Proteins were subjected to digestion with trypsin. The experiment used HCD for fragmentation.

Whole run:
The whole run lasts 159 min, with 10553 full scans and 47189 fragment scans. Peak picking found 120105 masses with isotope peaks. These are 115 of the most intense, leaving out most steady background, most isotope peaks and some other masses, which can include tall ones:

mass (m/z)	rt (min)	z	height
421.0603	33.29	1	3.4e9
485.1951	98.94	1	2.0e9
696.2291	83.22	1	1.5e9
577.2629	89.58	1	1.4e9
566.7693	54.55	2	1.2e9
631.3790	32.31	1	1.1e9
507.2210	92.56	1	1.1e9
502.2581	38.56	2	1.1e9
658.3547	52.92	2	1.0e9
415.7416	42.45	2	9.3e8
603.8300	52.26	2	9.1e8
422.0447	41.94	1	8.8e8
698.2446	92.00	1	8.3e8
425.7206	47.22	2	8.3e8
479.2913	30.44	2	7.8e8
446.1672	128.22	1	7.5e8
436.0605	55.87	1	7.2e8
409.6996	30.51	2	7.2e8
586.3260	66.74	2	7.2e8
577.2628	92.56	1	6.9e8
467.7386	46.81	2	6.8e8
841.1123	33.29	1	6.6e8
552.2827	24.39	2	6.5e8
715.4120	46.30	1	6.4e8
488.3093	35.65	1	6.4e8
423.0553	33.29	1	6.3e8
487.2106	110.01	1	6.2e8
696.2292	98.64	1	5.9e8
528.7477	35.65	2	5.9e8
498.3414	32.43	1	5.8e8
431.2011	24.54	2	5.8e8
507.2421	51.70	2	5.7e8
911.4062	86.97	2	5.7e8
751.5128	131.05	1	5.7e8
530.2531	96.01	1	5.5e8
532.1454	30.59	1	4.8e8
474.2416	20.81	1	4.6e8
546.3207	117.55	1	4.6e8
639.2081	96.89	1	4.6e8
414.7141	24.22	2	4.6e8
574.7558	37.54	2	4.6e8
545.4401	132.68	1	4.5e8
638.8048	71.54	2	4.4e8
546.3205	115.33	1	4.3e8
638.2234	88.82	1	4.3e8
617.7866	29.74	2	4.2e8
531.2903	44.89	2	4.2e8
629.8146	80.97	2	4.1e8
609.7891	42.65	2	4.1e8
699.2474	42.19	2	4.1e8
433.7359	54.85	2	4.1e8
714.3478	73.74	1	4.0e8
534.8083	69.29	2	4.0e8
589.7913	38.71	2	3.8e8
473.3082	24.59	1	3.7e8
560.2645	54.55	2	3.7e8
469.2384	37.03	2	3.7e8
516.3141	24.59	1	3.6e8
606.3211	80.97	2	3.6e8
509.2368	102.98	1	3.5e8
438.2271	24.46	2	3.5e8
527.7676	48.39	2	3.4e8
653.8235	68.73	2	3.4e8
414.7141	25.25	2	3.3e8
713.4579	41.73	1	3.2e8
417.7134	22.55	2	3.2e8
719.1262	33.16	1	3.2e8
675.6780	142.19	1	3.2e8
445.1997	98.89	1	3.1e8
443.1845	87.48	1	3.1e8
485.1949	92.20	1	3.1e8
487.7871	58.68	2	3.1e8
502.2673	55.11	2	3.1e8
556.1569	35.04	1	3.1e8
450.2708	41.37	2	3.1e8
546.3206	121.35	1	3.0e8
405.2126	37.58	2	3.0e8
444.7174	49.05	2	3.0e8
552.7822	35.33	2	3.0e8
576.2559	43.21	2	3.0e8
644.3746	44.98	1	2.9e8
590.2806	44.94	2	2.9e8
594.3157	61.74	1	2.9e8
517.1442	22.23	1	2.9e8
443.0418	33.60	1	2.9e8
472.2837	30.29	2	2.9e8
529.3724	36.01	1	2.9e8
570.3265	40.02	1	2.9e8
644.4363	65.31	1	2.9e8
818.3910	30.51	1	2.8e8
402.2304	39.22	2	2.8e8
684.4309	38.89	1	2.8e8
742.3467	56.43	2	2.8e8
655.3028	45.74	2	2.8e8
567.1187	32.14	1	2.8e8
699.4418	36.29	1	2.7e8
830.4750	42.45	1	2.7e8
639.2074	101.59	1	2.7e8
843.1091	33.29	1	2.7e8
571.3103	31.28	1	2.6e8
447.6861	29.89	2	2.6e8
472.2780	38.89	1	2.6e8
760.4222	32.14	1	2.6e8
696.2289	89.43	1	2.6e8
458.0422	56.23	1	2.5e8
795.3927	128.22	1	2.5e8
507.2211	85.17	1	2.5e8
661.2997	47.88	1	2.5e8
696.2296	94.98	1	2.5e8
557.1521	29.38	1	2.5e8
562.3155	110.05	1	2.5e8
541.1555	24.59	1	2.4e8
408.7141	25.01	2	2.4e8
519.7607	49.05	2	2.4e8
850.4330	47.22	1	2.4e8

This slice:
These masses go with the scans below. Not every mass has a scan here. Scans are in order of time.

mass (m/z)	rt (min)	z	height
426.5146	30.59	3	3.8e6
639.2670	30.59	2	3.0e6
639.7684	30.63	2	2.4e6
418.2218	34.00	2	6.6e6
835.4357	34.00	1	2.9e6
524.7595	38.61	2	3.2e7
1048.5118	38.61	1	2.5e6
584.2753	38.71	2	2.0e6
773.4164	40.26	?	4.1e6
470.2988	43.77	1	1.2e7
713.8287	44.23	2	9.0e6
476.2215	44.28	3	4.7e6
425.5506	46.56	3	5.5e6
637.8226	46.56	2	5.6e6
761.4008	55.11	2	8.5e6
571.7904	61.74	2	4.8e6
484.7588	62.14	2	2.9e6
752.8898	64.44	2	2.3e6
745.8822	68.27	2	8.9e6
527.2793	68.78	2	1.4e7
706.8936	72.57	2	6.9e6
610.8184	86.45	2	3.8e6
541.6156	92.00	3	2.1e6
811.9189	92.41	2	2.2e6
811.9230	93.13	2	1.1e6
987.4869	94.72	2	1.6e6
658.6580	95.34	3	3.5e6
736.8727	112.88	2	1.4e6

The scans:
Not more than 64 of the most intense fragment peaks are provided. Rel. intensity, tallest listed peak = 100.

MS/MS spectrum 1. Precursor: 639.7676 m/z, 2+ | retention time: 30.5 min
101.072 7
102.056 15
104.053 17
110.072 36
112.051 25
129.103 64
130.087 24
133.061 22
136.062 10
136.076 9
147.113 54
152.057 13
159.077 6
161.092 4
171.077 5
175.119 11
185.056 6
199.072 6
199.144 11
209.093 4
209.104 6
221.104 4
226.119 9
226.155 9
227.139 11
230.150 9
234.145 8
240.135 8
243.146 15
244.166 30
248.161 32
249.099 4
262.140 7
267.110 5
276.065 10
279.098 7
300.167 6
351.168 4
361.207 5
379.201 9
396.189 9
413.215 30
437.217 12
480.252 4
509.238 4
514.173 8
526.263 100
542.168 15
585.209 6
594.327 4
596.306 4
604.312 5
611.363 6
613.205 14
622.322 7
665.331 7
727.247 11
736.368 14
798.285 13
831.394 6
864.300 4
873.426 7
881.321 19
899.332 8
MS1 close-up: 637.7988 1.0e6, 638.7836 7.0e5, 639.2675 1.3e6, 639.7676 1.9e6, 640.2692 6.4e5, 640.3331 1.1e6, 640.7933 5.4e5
Assignments: imm. E 102.056, imm. M 104.053, imm. H 110.072, y1-H2O 129.103, y1-NH3 130.087, y1 147.113, y2-H2O 230.150, y2 248.161, b2 276.065, y3 379.201, y8^2 437.217, y4 480.252, a4 514.173, b4 542.168, a5 585.209, b5 613.205, y6 665.331, b6 727.247, y7 736.368, b7 798.285, y8 873.426, b8-H2O 881.321, b8 899.332
ID: DC(+57.02)EHANATMTK via the M+1 peak [confident, 99%]

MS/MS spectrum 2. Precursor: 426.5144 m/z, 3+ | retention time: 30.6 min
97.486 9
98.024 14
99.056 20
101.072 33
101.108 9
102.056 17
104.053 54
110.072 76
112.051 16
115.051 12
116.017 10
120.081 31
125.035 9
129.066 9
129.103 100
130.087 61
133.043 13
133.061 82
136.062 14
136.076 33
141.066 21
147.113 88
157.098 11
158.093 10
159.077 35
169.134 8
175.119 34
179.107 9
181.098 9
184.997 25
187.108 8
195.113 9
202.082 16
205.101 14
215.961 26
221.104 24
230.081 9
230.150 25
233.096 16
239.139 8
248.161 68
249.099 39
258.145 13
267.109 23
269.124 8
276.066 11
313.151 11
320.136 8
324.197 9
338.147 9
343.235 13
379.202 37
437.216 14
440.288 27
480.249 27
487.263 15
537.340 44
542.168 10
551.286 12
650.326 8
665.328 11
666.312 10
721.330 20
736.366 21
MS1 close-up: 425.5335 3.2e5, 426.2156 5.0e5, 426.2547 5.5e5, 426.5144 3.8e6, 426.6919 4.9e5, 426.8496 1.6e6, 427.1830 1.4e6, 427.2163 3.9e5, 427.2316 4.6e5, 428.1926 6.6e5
Assignments: imm. K 101.108, imm. E 102.056, imm. M 104.053, imm. H 110.072, y1-H2O 129.103, y1-NH3 130.087, imm. C(cam) 133.043, y1 147.113, y3-H2O^2 181.098, y2-H2O 230.150, y2 248.161, b2 276.066, int EHA-H2O 320.136, int EHA 338.147, y3 379.202, y8^2 437.216, y4 480.249, b4 542.168, y5 551.286, y6 665.328, y7 736.366
ID: DC(+57.02)EHANATMTK [confident, 99%]

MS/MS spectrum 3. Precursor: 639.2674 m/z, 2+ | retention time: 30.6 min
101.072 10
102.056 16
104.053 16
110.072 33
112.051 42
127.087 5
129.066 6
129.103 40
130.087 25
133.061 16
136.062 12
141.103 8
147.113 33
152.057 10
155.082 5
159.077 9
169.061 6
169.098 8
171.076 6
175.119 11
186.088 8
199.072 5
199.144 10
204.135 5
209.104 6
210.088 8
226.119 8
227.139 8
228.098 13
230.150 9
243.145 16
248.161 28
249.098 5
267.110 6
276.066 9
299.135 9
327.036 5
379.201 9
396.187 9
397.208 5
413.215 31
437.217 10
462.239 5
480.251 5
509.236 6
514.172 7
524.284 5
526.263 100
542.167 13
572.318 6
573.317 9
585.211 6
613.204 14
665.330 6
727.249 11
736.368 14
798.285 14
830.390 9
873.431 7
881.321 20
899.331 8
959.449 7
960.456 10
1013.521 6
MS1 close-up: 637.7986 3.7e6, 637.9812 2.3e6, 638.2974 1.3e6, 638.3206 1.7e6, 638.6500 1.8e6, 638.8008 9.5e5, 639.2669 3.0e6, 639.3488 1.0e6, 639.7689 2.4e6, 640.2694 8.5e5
The same neutral mass as scan 2, in a different charge state and at about the same time. The peaks in common include scan 2's b4, y1, y2, y3, y4, y6, y7 and y8^2.
Assignments: imm. E 102.056, imm. M 104.053, imm. H 110.072, y1-H2O 129.103, y1-NH3 130.087, y1 147.113, y2-H2O 230.150, y2 248.161, b2 276.066, y3 379.201, y8^2 437.217, y4-H2O 462.239, y4 480.251, a4 514.172, b4 542.167, a5 585.211, b5 613.204, y6 665.330, b6 727.249, y7 736.368, b7 798.285, y8 873.431, b8-H2O 881.321, b8 899.331
ID: DC(+57.02)EHANATMTK [confident, 99%]

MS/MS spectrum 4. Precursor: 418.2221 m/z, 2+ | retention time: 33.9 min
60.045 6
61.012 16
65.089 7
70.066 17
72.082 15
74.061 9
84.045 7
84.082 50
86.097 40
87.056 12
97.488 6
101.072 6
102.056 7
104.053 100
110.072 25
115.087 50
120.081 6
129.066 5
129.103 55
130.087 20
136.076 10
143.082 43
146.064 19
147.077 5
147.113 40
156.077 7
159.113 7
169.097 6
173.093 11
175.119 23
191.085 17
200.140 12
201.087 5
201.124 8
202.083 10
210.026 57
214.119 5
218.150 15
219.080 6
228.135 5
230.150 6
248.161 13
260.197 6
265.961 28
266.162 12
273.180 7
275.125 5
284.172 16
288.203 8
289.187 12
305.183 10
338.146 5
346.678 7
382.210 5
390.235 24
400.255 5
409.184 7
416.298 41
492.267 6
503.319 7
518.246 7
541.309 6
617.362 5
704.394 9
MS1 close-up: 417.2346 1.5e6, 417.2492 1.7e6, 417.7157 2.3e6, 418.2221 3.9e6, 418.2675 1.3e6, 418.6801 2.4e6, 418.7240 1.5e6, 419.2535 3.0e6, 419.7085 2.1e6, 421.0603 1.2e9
Assignments: imm. S 60.045, imm. T 74.061, imm. K-NH3 84.082, imm. L/I 86.097, imm. N 87.056, imm. M 104.053, y1-H2O 129.103, y1-NH3 130.087, y1 147.113, a2 191.085, y2-H2O 200.140, y2-NH3 201.124, y2 218.150, b2 219.080, y3 289.187, y4 390.235, y5 503.319, y6 617.362, y7 704.394
ID: MSNITAAK [confident, 99%]

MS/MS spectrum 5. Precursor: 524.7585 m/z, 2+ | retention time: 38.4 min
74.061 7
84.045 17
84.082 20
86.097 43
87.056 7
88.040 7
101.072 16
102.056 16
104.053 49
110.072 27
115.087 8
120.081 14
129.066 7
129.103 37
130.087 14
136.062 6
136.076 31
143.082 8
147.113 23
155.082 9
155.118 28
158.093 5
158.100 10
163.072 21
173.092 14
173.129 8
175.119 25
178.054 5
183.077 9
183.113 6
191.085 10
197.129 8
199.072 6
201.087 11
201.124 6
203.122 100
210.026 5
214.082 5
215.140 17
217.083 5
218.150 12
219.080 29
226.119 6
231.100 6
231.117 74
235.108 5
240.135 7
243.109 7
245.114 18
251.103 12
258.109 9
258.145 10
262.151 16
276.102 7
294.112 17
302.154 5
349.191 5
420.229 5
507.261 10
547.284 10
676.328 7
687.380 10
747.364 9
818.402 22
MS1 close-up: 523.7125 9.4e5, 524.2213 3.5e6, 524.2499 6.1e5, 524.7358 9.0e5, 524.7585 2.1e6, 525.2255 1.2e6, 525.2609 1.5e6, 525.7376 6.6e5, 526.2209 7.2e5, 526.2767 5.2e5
Assignments: imm. T 74.061, imm. E-H2O 84.045, imm. E 102.056, imm. M 104.053, y1-NH3 158.093, y1 175.119, a2 203.122, b2 231.117, b3 302.154, y5 547.284, y6 676.328, y7 747.364, y8 818.402
ID: VMAAEAEATR [confident, 98%]

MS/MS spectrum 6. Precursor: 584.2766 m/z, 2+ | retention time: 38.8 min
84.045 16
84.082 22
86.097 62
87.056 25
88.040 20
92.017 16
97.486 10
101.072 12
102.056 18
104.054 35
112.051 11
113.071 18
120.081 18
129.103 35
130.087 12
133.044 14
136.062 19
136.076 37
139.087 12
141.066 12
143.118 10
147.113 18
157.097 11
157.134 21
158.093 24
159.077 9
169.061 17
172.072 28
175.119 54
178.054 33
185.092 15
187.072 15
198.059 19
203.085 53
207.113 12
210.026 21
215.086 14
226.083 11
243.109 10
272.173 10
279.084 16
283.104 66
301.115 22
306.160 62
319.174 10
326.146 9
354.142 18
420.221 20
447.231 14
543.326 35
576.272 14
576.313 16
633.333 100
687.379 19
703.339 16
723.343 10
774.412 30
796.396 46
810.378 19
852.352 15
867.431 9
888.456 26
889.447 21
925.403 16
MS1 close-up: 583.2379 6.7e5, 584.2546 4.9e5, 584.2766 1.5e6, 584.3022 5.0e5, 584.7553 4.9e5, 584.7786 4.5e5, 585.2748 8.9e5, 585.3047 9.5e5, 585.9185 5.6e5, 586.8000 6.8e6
Assignments: imm. L/I 86.097, imm. N 87.056, imm. M 104.054, y1-NH3 158.093, y1 175.119, b2-CH4SO 215.086, b2 279.084, y5 543.326, y7 687.379, y8 774.412, y9 888.456
ID: M(+15.99)MNSGSPGTLR via the M+1 peak [tentative, 60%] or MM(+15.99)NSGSPGTLR via the M+1 peak [doubtful, 25%]
Same sequence; the site is what is uncertain.

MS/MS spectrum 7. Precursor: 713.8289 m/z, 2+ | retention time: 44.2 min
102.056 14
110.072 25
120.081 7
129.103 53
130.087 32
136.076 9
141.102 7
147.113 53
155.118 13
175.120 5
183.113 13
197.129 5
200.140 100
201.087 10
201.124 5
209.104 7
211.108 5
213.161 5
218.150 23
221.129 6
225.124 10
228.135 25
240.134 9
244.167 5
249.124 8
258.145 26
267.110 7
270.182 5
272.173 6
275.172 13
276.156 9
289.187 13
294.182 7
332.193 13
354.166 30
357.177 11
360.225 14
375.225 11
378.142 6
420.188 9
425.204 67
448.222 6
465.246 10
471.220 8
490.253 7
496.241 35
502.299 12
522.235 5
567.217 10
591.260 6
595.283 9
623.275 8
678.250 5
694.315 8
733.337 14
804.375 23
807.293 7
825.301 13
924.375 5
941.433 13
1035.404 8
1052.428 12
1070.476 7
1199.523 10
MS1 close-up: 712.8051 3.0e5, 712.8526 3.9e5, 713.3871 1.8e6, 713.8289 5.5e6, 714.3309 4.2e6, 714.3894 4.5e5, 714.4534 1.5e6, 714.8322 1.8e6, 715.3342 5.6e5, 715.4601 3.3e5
Assignments: imm. E 102.056, imm. H 110.072, y1-H2O 129.103, y1-NH3 130.087, y1 147.113, a2 200.140, int HA 209.104, b2-NH3 211.108, b2 228.135, y2-H2O 258.145, int EH 267.110, y2 276.156, b3 357.177, y3 375.225, y8^2 471.220, y4 490.253, y10-H2O^2 591.260, a5 595.283, b5 623.275, b6 694.315, y6 733.337, y7 804.375, y8 941.433, b9-NH3 1035.404, b9 1052.428, y9 1070.476, y10 1199.523
ID: NIEEHANEDVEK [confident, 99%]

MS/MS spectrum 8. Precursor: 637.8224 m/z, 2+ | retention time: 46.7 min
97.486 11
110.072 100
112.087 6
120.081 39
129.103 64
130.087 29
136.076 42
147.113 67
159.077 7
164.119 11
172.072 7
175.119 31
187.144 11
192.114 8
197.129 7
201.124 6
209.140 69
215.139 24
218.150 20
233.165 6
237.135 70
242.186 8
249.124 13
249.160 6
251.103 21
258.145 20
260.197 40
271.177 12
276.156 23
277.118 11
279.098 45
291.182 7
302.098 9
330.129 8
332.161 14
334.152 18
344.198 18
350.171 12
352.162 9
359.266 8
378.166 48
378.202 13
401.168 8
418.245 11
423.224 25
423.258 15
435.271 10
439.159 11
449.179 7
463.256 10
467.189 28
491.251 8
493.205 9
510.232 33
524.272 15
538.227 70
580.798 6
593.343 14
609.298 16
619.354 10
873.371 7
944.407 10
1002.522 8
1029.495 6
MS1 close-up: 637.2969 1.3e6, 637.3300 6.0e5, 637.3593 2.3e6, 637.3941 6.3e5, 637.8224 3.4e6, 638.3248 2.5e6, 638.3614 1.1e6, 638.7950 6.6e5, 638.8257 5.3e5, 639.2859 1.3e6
Assignments: imm. R-NH3 112.087, y1-H2O 129.103, y1-NH3 130.087, y1 147.113, b2 172.072, y2-NH3 201.124, y2 218.150, y11^2 580.798, b8 873.371, b9 944.407, y9 1002.522
ID: NGTDVDRDALAK [fairly confident, 90%]

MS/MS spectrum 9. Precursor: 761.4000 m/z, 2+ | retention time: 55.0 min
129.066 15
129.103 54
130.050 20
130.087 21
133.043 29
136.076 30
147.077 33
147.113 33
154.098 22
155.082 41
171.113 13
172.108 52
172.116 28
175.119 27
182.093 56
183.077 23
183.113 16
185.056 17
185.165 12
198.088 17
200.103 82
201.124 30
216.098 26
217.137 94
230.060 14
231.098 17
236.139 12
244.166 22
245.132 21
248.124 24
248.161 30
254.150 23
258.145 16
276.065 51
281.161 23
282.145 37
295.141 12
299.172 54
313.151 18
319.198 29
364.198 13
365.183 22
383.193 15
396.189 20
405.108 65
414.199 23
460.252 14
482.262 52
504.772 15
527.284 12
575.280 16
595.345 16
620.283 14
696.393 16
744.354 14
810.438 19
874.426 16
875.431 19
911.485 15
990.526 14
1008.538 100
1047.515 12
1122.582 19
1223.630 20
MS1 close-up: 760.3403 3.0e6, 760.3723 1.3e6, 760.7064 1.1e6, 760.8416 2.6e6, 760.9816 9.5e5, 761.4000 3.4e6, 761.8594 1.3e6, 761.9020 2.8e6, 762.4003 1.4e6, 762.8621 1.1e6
Assignments: y1-H2O 129.103, y1-NH3 130.087, imm. Y 136.076, y1 147.113, int AV 171.113, a2 172.108, b2-H2O 182.093, b2-NH3 183.077, int VT-H2O 183.113, int TN-H2O 198.088, b2 200.103, int VT 201.124, int TN 216.098, y2 248.161, b3-H2O 281.161, b3-NH3 282.145, int TNP-H2O 295.141, b3 299.172, int TNP 313.151, y3 319.198, b4-NH3 383.193, int TNPT 414.199, y4 482.262, y9^2 504.772, int PTNTL 527.284, y5 595.345, y6 696.393, y7 810.438, y8 911.485, y9-H2O 990.526, y9 1008.538, y10 1122.582, y11 1223.630
ID: QAVTNPTNTLYATK [confident, 99%]

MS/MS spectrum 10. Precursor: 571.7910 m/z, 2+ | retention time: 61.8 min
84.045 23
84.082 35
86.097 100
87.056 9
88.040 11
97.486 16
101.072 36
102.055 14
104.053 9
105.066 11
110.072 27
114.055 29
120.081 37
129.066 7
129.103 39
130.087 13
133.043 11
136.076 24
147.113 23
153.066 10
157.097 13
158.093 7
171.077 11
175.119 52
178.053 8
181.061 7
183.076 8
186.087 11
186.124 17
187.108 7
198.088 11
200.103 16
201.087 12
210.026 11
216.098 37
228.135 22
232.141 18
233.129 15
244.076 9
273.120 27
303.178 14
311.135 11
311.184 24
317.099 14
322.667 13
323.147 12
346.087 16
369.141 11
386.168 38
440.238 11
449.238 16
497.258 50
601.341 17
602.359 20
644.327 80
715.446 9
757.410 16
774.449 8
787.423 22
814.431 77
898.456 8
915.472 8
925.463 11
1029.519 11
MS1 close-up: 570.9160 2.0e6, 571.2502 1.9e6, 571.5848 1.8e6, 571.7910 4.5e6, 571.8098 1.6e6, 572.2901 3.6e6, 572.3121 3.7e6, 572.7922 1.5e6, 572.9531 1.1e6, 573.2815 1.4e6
Assignments: imm. Q-NH3 84.045, imm. L/I 86.097, imm. Q 101.072, imm. H 110.072, b1 114.055, imm. F 120.081, int AG 129.066, y1-NH3 158.093, y1 175.119, b2-H2O 183.076, int QG 186.087, int SQ-H2O 198.088, b2 201.087, int SQ 216.098, y2 232.141, int SQG 273.120, y3 303.178, b3-H2O 311.135, y6^2 322.667, int GHAG 323.147, b4-NH3 369.141, b4 386.168, y4 440.238, y5 497.258, y6 644.327, y7 757.410, y8 814.431, y9-NH3 925.463, y10 1029.519
ID: (+42.01)-ASQGLFGHAGR [confident, 99%]

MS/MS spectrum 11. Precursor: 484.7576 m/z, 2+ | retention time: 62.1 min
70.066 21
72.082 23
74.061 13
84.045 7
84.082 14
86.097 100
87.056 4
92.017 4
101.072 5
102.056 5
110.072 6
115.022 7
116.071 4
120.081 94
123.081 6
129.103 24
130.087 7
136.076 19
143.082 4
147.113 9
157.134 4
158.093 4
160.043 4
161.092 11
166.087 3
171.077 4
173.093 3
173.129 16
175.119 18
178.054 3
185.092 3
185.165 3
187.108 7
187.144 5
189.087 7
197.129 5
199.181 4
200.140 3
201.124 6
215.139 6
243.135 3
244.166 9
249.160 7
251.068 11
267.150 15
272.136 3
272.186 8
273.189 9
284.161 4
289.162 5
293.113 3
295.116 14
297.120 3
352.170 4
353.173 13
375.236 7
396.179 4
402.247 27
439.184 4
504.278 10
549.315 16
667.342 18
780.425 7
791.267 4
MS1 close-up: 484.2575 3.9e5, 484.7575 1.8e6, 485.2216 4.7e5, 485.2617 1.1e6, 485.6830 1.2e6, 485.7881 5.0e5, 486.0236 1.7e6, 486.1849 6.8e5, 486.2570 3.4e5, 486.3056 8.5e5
Assignments: a1 74.061, imm. E-H2O 84.045, imm. L/I 86.097, imm. E 102.056, imm. Y 136.076, y1-NH3 158.093, a2 161.092, b2-H2O 171.077, y1 175.119, b2 189.087, b3-H2O 284.161, y3 375.236, y4 504.278, y5 667.342, y6 780.425
ID: TSLYELSR [confident, 99%]

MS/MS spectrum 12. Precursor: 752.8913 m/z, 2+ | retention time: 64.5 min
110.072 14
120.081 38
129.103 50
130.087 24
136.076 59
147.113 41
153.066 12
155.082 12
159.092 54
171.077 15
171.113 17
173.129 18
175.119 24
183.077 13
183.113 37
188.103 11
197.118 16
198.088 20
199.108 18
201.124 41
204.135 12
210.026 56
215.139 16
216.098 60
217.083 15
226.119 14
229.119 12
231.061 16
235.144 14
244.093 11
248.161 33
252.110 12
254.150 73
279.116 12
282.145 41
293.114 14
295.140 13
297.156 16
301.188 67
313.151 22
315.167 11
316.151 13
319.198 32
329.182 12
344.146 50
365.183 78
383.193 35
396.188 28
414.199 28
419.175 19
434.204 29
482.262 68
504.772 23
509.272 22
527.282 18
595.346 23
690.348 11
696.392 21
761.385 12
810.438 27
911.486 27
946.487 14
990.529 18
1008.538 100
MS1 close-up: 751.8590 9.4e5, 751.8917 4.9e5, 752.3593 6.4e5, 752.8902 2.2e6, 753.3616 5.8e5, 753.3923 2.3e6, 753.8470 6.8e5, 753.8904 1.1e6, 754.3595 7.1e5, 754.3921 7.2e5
Relative to scan 9, the neutral mass is about 17.02 Da lighter. The peaks in common include that scan's y3, y4, y5, y6, y7, y8, y9 and y9^2.
Assignments: y1-H2O 129.103, y1-NH3 130.087, imm. Y 136.076, y1 147.113, a2 155.082, int AV 171.113, int VT-CO 173.129, b2 183.077, int VT-H2O 183.113, int TN-CO 188.103, int TN-H2O 198.088, int PT 199.108, int VT 201.124, int TL 215.139, int TN 216.098, y2 248.161, a3 254.150, b3 282.145, int TNP-H2O 295.140, int VTN-H2O 297.156, y3-H2O 301.188, int TNP 313.151, int VTN 315.167, y3 319.198, int NTL 329.182, b4-H2O 365.183, b4 383.193, int TNPT 414.199, y4 482.262, y9^2 504.772, int PTNTL 527.282, y5 595.346, int PTNTLY 690.348, y6 696.392, y7 810.438, y8 911.486, y9-H2O 990.529, y9 1008.538
ID: (-17.03)-QAVTNPTNTLYATK [confident, 99%]

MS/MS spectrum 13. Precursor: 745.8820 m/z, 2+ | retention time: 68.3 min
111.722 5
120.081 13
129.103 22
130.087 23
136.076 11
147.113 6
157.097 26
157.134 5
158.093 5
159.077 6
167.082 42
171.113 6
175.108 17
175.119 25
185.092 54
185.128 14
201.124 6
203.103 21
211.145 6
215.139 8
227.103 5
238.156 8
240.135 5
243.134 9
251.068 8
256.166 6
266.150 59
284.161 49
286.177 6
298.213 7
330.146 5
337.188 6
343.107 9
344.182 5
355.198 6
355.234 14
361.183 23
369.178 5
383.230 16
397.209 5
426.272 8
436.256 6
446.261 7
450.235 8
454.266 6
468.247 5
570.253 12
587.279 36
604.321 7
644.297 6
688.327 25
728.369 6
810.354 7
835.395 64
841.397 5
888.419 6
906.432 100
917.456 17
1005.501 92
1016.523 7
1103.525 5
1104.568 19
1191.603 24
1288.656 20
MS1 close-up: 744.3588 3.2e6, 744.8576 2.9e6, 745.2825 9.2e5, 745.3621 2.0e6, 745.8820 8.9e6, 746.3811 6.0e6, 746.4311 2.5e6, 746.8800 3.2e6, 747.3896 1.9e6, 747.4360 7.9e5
Assignments: nothing assigned
ID: unknown

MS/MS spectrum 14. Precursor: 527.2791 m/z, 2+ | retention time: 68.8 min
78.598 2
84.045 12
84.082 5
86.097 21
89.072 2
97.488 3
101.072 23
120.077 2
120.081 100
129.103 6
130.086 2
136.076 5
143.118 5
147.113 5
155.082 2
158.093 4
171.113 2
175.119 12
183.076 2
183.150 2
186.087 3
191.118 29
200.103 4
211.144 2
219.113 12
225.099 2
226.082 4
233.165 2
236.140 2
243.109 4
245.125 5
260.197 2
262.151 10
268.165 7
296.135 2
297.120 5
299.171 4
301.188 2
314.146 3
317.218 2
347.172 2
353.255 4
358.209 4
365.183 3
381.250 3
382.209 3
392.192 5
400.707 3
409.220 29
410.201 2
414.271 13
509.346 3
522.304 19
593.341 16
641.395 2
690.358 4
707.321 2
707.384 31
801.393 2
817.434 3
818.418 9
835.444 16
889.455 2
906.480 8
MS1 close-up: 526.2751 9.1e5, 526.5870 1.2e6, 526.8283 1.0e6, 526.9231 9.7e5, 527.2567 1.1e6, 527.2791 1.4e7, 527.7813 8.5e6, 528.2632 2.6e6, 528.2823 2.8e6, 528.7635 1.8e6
Assignments: imm. Q-NH3 84.045, imm. L/I 86.097, imm. Q 101.072, imm. F 120.081, y1-NH3 158.093, y1 175.119, int NA 186.087, a2 191.118, int AQ 200.103, b2 219.113, int QN 243.109, y2-NH3 245.125, y2 262.151, int NAL 299.171, int AQN 314.146, b3 347.172, y3-NH3 392.192, y3 409.220, y4 522.304, y5 593.341, y6-NH3 690.358, y6 707.384, y7-H2O 817.434, y7-NH3 818.418, y7 835.444, y8-NH3 889.455, y8 906.480
ID: FAQNALFSR [confident, 99%]

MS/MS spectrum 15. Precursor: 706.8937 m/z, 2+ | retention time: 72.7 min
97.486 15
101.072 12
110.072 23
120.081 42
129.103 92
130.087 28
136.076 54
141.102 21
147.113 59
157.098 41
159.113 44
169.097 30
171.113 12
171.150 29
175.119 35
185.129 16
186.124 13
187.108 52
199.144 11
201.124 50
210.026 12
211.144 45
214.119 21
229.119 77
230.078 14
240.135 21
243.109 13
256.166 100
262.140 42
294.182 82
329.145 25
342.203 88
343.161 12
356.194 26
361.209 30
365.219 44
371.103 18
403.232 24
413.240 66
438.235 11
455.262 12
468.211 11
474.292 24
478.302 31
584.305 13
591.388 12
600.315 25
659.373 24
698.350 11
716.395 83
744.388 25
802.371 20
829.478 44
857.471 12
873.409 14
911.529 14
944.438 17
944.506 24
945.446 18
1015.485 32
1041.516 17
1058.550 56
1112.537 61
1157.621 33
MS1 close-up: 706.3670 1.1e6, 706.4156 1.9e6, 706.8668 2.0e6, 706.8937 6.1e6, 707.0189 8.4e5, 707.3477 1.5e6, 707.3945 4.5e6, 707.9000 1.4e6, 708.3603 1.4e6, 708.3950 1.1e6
Assignments: imm. Q 101.072, a2 129.103, y1-NH3 130.087, y1 147.113, b2 157.098, int GGQ 243.109, b3 256.166, y2 262.140, int VND 329.145, int NDL 343.161, int LGGQ 356.194, y3 361.209, y4 474.292, b6 584.305, y6 659.373, y7 716.395, y8 829.478, y9 944.506, y10-NH3 1041.516, y10 1058.550, y11 1157.621
ID: VGVVNDLGGQLVDK [confident, 99%]

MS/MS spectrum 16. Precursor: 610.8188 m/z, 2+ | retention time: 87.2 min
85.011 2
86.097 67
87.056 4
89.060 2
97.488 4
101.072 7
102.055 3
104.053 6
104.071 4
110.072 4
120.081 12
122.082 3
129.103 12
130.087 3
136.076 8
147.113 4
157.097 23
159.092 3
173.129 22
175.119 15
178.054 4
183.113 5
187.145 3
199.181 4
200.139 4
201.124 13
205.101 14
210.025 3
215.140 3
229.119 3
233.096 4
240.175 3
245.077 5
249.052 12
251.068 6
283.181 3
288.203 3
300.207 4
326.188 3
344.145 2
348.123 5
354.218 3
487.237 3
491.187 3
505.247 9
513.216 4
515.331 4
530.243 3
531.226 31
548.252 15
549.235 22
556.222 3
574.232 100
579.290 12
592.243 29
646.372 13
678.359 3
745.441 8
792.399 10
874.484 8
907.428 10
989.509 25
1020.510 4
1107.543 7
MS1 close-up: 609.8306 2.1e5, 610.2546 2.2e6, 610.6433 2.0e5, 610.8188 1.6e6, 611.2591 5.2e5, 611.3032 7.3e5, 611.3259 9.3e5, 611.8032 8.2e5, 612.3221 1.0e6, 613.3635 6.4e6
Assignments: imm. L/I 86.097, imm. N 87.056, imm. Q 101.072, imm. E 102.055, imm. F 120.081, a2 173.129, y1 175.119, b2-H2O 183.113, b2 201.124, y4 579.290, y5 678.359, y6 792.399, y7 907.428, y8 1020.510, y9 1107.543
ID: ISLDNVFQER [confident, 99%]

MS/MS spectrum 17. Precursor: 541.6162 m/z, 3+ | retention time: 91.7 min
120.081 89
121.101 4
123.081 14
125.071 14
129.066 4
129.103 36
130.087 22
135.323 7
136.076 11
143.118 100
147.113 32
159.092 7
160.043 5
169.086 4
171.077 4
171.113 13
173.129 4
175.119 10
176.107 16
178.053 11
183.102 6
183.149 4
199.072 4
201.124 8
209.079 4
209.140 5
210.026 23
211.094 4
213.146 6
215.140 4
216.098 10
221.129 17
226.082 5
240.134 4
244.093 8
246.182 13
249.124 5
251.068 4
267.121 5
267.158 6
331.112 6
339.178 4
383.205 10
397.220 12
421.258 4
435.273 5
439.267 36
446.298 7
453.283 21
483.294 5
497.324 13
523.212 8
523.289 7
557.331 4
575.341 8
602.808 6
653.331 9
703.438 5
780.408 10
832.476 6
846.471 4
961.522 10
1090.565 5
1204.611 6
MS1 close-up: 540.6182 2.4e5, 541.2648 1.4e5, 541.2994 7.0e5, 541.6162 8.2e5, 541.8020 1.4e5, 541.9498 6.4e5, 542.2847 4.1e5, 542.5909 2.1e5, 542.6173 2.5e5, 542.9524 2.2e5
Assignments: nothing assigned
ID: unidentified

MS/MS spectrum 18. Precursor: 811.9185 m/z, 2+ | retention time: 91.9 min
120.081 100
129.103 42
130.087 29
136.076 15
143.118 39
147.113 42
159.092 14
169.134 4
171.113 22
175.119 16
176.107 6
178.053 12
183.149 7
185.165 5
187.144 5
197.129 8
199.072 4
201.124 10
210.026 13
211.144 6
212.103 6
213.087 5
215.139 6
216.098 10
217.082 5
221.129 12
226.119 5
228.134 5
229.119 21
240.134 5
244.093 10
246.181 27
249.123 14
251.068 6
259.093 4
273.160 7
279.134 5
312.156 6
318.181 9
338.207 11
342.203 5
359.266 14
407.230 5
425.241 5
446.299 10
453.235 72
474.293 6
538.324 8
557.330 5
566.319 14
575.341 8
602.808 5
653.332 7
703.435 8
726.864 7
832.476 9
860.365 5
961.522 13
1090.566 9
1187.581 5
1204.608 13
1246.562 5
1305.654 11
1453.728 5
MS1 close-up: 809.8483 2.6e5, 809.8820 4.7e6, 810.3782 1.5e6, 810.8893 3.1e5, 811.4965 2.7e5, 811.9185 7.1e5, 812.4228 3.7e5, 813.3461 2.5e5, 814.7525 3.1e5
Assignments: nothing assigned
ID: unidentified

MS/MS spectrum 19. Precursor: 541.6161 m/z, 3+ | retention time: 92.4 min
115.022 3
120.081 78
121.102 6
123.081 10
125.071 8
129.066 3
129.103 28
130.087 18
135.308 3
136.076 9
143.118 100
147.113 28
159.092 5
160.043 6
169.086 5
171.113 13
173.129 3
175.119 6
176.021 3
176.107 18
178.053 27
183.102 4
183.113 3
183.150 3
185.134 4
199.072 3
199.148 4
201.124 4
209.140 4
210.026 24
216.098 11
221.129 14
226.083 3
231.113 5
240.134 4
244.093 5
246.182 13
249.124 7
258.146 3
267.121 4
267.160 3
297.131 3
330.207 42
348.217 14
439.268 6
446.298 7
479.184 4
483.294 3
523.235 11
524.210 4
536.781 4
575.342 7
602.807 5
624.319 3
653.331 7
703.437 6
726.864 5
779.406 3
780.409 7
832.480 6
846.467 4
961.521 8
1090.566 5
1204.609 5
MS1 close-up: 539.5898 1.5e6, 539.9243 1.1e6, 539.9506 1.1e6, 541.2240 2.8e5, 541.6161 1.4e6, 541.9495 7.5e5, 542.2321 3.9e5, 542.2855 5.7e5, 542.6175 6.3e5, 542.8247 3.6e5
Assignments: nothing assigned
ID: no peptide assigned

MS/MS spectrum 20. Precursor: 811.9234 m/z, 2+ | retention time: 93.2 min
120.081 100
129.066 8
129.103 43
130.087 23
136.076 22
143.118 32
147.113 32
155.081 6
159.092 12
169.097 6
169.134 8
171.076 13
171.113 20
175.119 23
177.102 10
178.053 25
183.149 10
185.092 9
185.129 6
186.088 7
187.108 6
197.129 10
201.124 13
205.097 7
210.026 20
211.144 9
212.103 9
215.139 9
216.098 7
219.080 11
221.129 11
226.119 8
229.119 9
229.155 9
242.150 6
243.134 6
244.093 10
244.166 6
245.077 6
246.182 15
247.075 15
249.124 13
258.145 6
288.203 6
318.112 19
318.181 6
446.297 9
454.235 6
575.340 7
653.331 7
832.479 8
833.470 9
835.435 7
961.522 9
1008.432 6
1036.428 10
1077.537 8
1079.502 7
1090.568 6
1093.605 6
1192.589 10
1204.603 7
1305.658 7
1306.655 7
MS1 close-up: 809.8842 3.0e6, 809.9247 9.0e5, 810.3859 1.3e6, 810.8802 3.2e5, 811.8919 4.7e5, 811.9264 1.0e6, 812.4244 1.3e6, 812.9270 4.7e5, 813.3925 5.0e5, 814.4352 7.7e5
Assignments: nothing assigned
ID: unassigned

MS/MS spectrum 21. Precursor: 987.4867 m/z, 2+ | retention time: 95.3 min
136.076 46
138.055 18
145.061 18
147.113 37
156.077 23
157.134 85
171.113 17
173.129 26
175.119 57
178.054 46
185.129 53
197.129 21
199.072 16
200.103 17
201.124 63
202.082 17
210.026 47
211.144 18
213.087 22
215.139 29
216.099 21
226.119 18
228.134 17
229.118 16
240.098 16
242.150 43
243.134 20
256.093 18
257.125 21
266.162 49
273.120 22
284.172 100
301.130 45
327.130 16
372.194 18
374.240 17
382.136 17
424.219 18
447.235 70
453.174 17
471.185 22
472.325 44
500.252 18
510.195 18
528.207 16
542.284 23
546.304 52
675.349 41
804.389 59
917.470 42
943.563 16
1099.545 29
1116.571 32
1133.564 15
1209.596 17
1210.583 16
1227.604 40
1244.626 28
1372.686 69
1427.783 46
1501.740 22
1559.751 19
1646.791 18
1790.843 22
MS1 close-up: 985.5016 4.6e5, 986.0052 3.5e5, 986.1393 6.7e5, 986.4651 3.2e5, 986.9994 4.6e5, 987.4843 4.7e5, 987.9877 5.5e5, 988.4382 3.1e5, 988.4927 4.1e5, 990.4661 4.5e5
Assignments: imm. Y 136.076, int GS 145.061, y1 147.113, a2 157.134, int IG 171.113, b2 185.129, int AQ 200.103, int EV-CO 201.124, int GSG 202.082, int LE-CO 215.139, int EV 229.118, b3 242.150, int LE 243.134, int QQ 257.125, y2-H2O 266.162, y2 284.172, int YH 301.130, y3 447.235, y4 546.304, y5 675.349, y6 804.389, y7 917.470, y9-NH3 1099.545, y9 1116.571, y10-NH3 1227.604, y10 1244.626, y12 1372.686, y13 1501.740
ID: AIGSGSEGAQQALEEVYHK [confident, 99%]

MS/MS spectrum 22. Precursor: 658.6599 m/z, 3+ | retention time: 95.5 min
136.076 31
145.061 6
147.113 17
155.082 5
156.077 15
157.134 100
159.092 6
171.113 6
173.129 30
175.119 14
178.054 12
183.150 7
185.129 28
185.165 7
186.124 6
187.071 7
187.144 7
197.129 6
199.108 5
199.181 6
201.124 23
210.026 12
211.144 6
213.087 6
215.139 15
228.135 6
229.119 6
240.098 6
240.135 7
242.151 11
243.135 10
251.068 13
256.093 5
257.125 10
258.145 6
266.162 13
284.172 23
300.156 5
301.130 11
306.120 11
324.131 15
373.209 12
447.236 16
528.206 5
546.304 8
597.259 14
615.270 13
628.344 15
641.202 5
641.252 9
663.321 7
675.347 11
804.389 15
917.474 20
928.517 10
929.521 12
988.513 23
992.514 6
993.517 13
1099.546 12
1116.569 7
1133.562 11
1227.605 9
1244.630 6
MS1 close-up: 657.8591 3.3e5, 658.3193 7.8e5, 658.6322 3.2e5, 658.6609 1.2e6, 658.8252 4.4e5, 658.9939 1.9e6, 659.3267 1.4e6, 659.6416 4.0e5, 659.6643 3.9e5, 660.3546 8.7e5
The same neutral mass as scan 21, in a different charge state and at about the same time. The peaks in common include that scan's y2, y3, y4, y5, y6, y7, y9 and y10.
Assignments: imm. Y 136.076, int GS 145.061, y1 147.113, a2 157.134, int IG 171.113, b2 185.129, int EG 187.071, int EV-CO 201.124, int LE-CO 215.139, int EV 229.119, int IGS-H2O 240.135, b3 242.151, int LE 243.135, int QQ 257.125, int IGS 258.145, y2-H2O 266.162, y2 284.172, int YH 301.130, y3 447.236, y4 546.304, y5 675.347, y6 804.389, y7 917.474, y8 988.513, y9-NH3 1099.546, y9 1116.569, y10-NH3 1227.605, y10 1244.630
ID: AIGSGSEGAQQALEEVYHK [confident, 99%]

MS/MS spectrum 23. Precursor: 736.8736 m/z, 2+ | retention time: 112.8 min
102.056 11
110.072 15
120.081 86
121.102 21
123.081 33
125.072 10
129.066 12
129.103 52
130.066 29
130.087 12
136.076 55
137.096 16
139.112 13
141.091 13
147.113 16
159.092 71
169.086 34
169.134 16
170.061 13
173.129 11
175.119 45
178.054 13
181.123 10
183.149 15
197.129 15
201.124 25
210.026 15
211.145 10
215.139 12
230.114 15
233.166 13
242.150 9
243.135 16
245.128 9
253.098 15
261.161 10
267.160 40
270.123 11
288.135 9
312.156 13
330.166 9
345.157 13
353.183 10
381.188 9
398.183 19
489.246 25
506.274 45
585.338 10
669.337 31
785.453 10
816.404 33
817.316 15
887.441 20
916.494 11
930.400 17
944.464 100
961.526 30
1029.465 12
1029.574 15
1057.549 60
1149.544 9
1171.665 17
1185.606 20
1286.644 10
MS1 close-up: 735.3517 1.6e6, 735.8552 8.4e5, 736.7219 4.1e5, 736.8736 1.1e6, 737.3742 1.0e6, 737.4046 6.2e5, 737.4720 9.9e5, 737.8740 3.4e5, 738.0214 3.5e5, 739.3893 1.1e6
Assignments: imm. F 120.081, int GA 129.066, imm. Y 136.076, imm. W 159.092, y1 175.119, int TQ 230.114, int QL 242.150, y2-NH3 245.128, b2-H2O 270.123, b2 288.135, b3-H2O 398.183, y4-NH3 489.246, y4 506.274, y5 669.337, y6 816.404, y7 887.441, y8 944.464, y9 1057.549, y10 1185.606, y11 1286.644
ID: WTQLGAFYPFSR [confident, 99%]

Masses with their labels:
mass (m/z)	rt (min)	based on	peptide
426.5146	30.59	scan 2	DC(+57.02)EHANATMTK
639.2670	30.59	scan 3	DC(+57.02)EHANATMTK
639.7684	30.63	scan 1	DC(+57.02)EHANATMTK via the M+1 peak
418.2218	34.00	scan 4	MSNITAAK
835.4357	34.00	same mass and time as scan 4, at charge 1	MSNITAAK
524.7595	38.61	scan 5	VMAAEAEATR
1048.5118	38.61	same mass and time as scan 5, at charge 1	VMAAEAEATR
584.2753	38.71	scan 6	M(+15.99)MNSGSPGTLR via the M+1 peak (site uncertain)
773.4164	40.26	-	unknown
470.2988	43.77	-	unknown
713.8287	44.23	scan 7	NIEEHANEDVEK
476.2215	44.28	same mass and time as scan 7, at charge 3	NIEEHANEDVEK
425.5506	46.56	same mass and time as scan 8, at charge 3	NGTDVDRDALAK
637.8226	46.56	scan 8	NGTDVDRDALAK
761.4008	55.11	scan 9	QAVTNPTNTLYATK
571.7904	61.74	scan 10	(+42.01)-ASQGLFGHAGR
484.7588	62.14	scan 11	TSLYELSR
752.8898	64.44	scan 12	(-17.03)-QAVTNPTNTLYATK
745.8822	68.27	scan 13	unknown
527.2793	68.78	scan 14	FAQNALFSR
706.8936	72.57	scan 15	VGVVNDLGGQLVDK
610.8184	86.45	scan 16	ISLDNVFQER
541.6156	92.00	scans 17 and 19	unknown
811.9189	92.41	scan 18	unknown
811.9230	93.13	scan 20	unknown
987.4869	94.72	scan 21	AIGSGSEGAQQALEEVYHK
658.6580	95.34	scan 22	AIGSGSEGAQQALEEVYHK
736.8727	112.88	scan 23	WTQLGAFYPFSR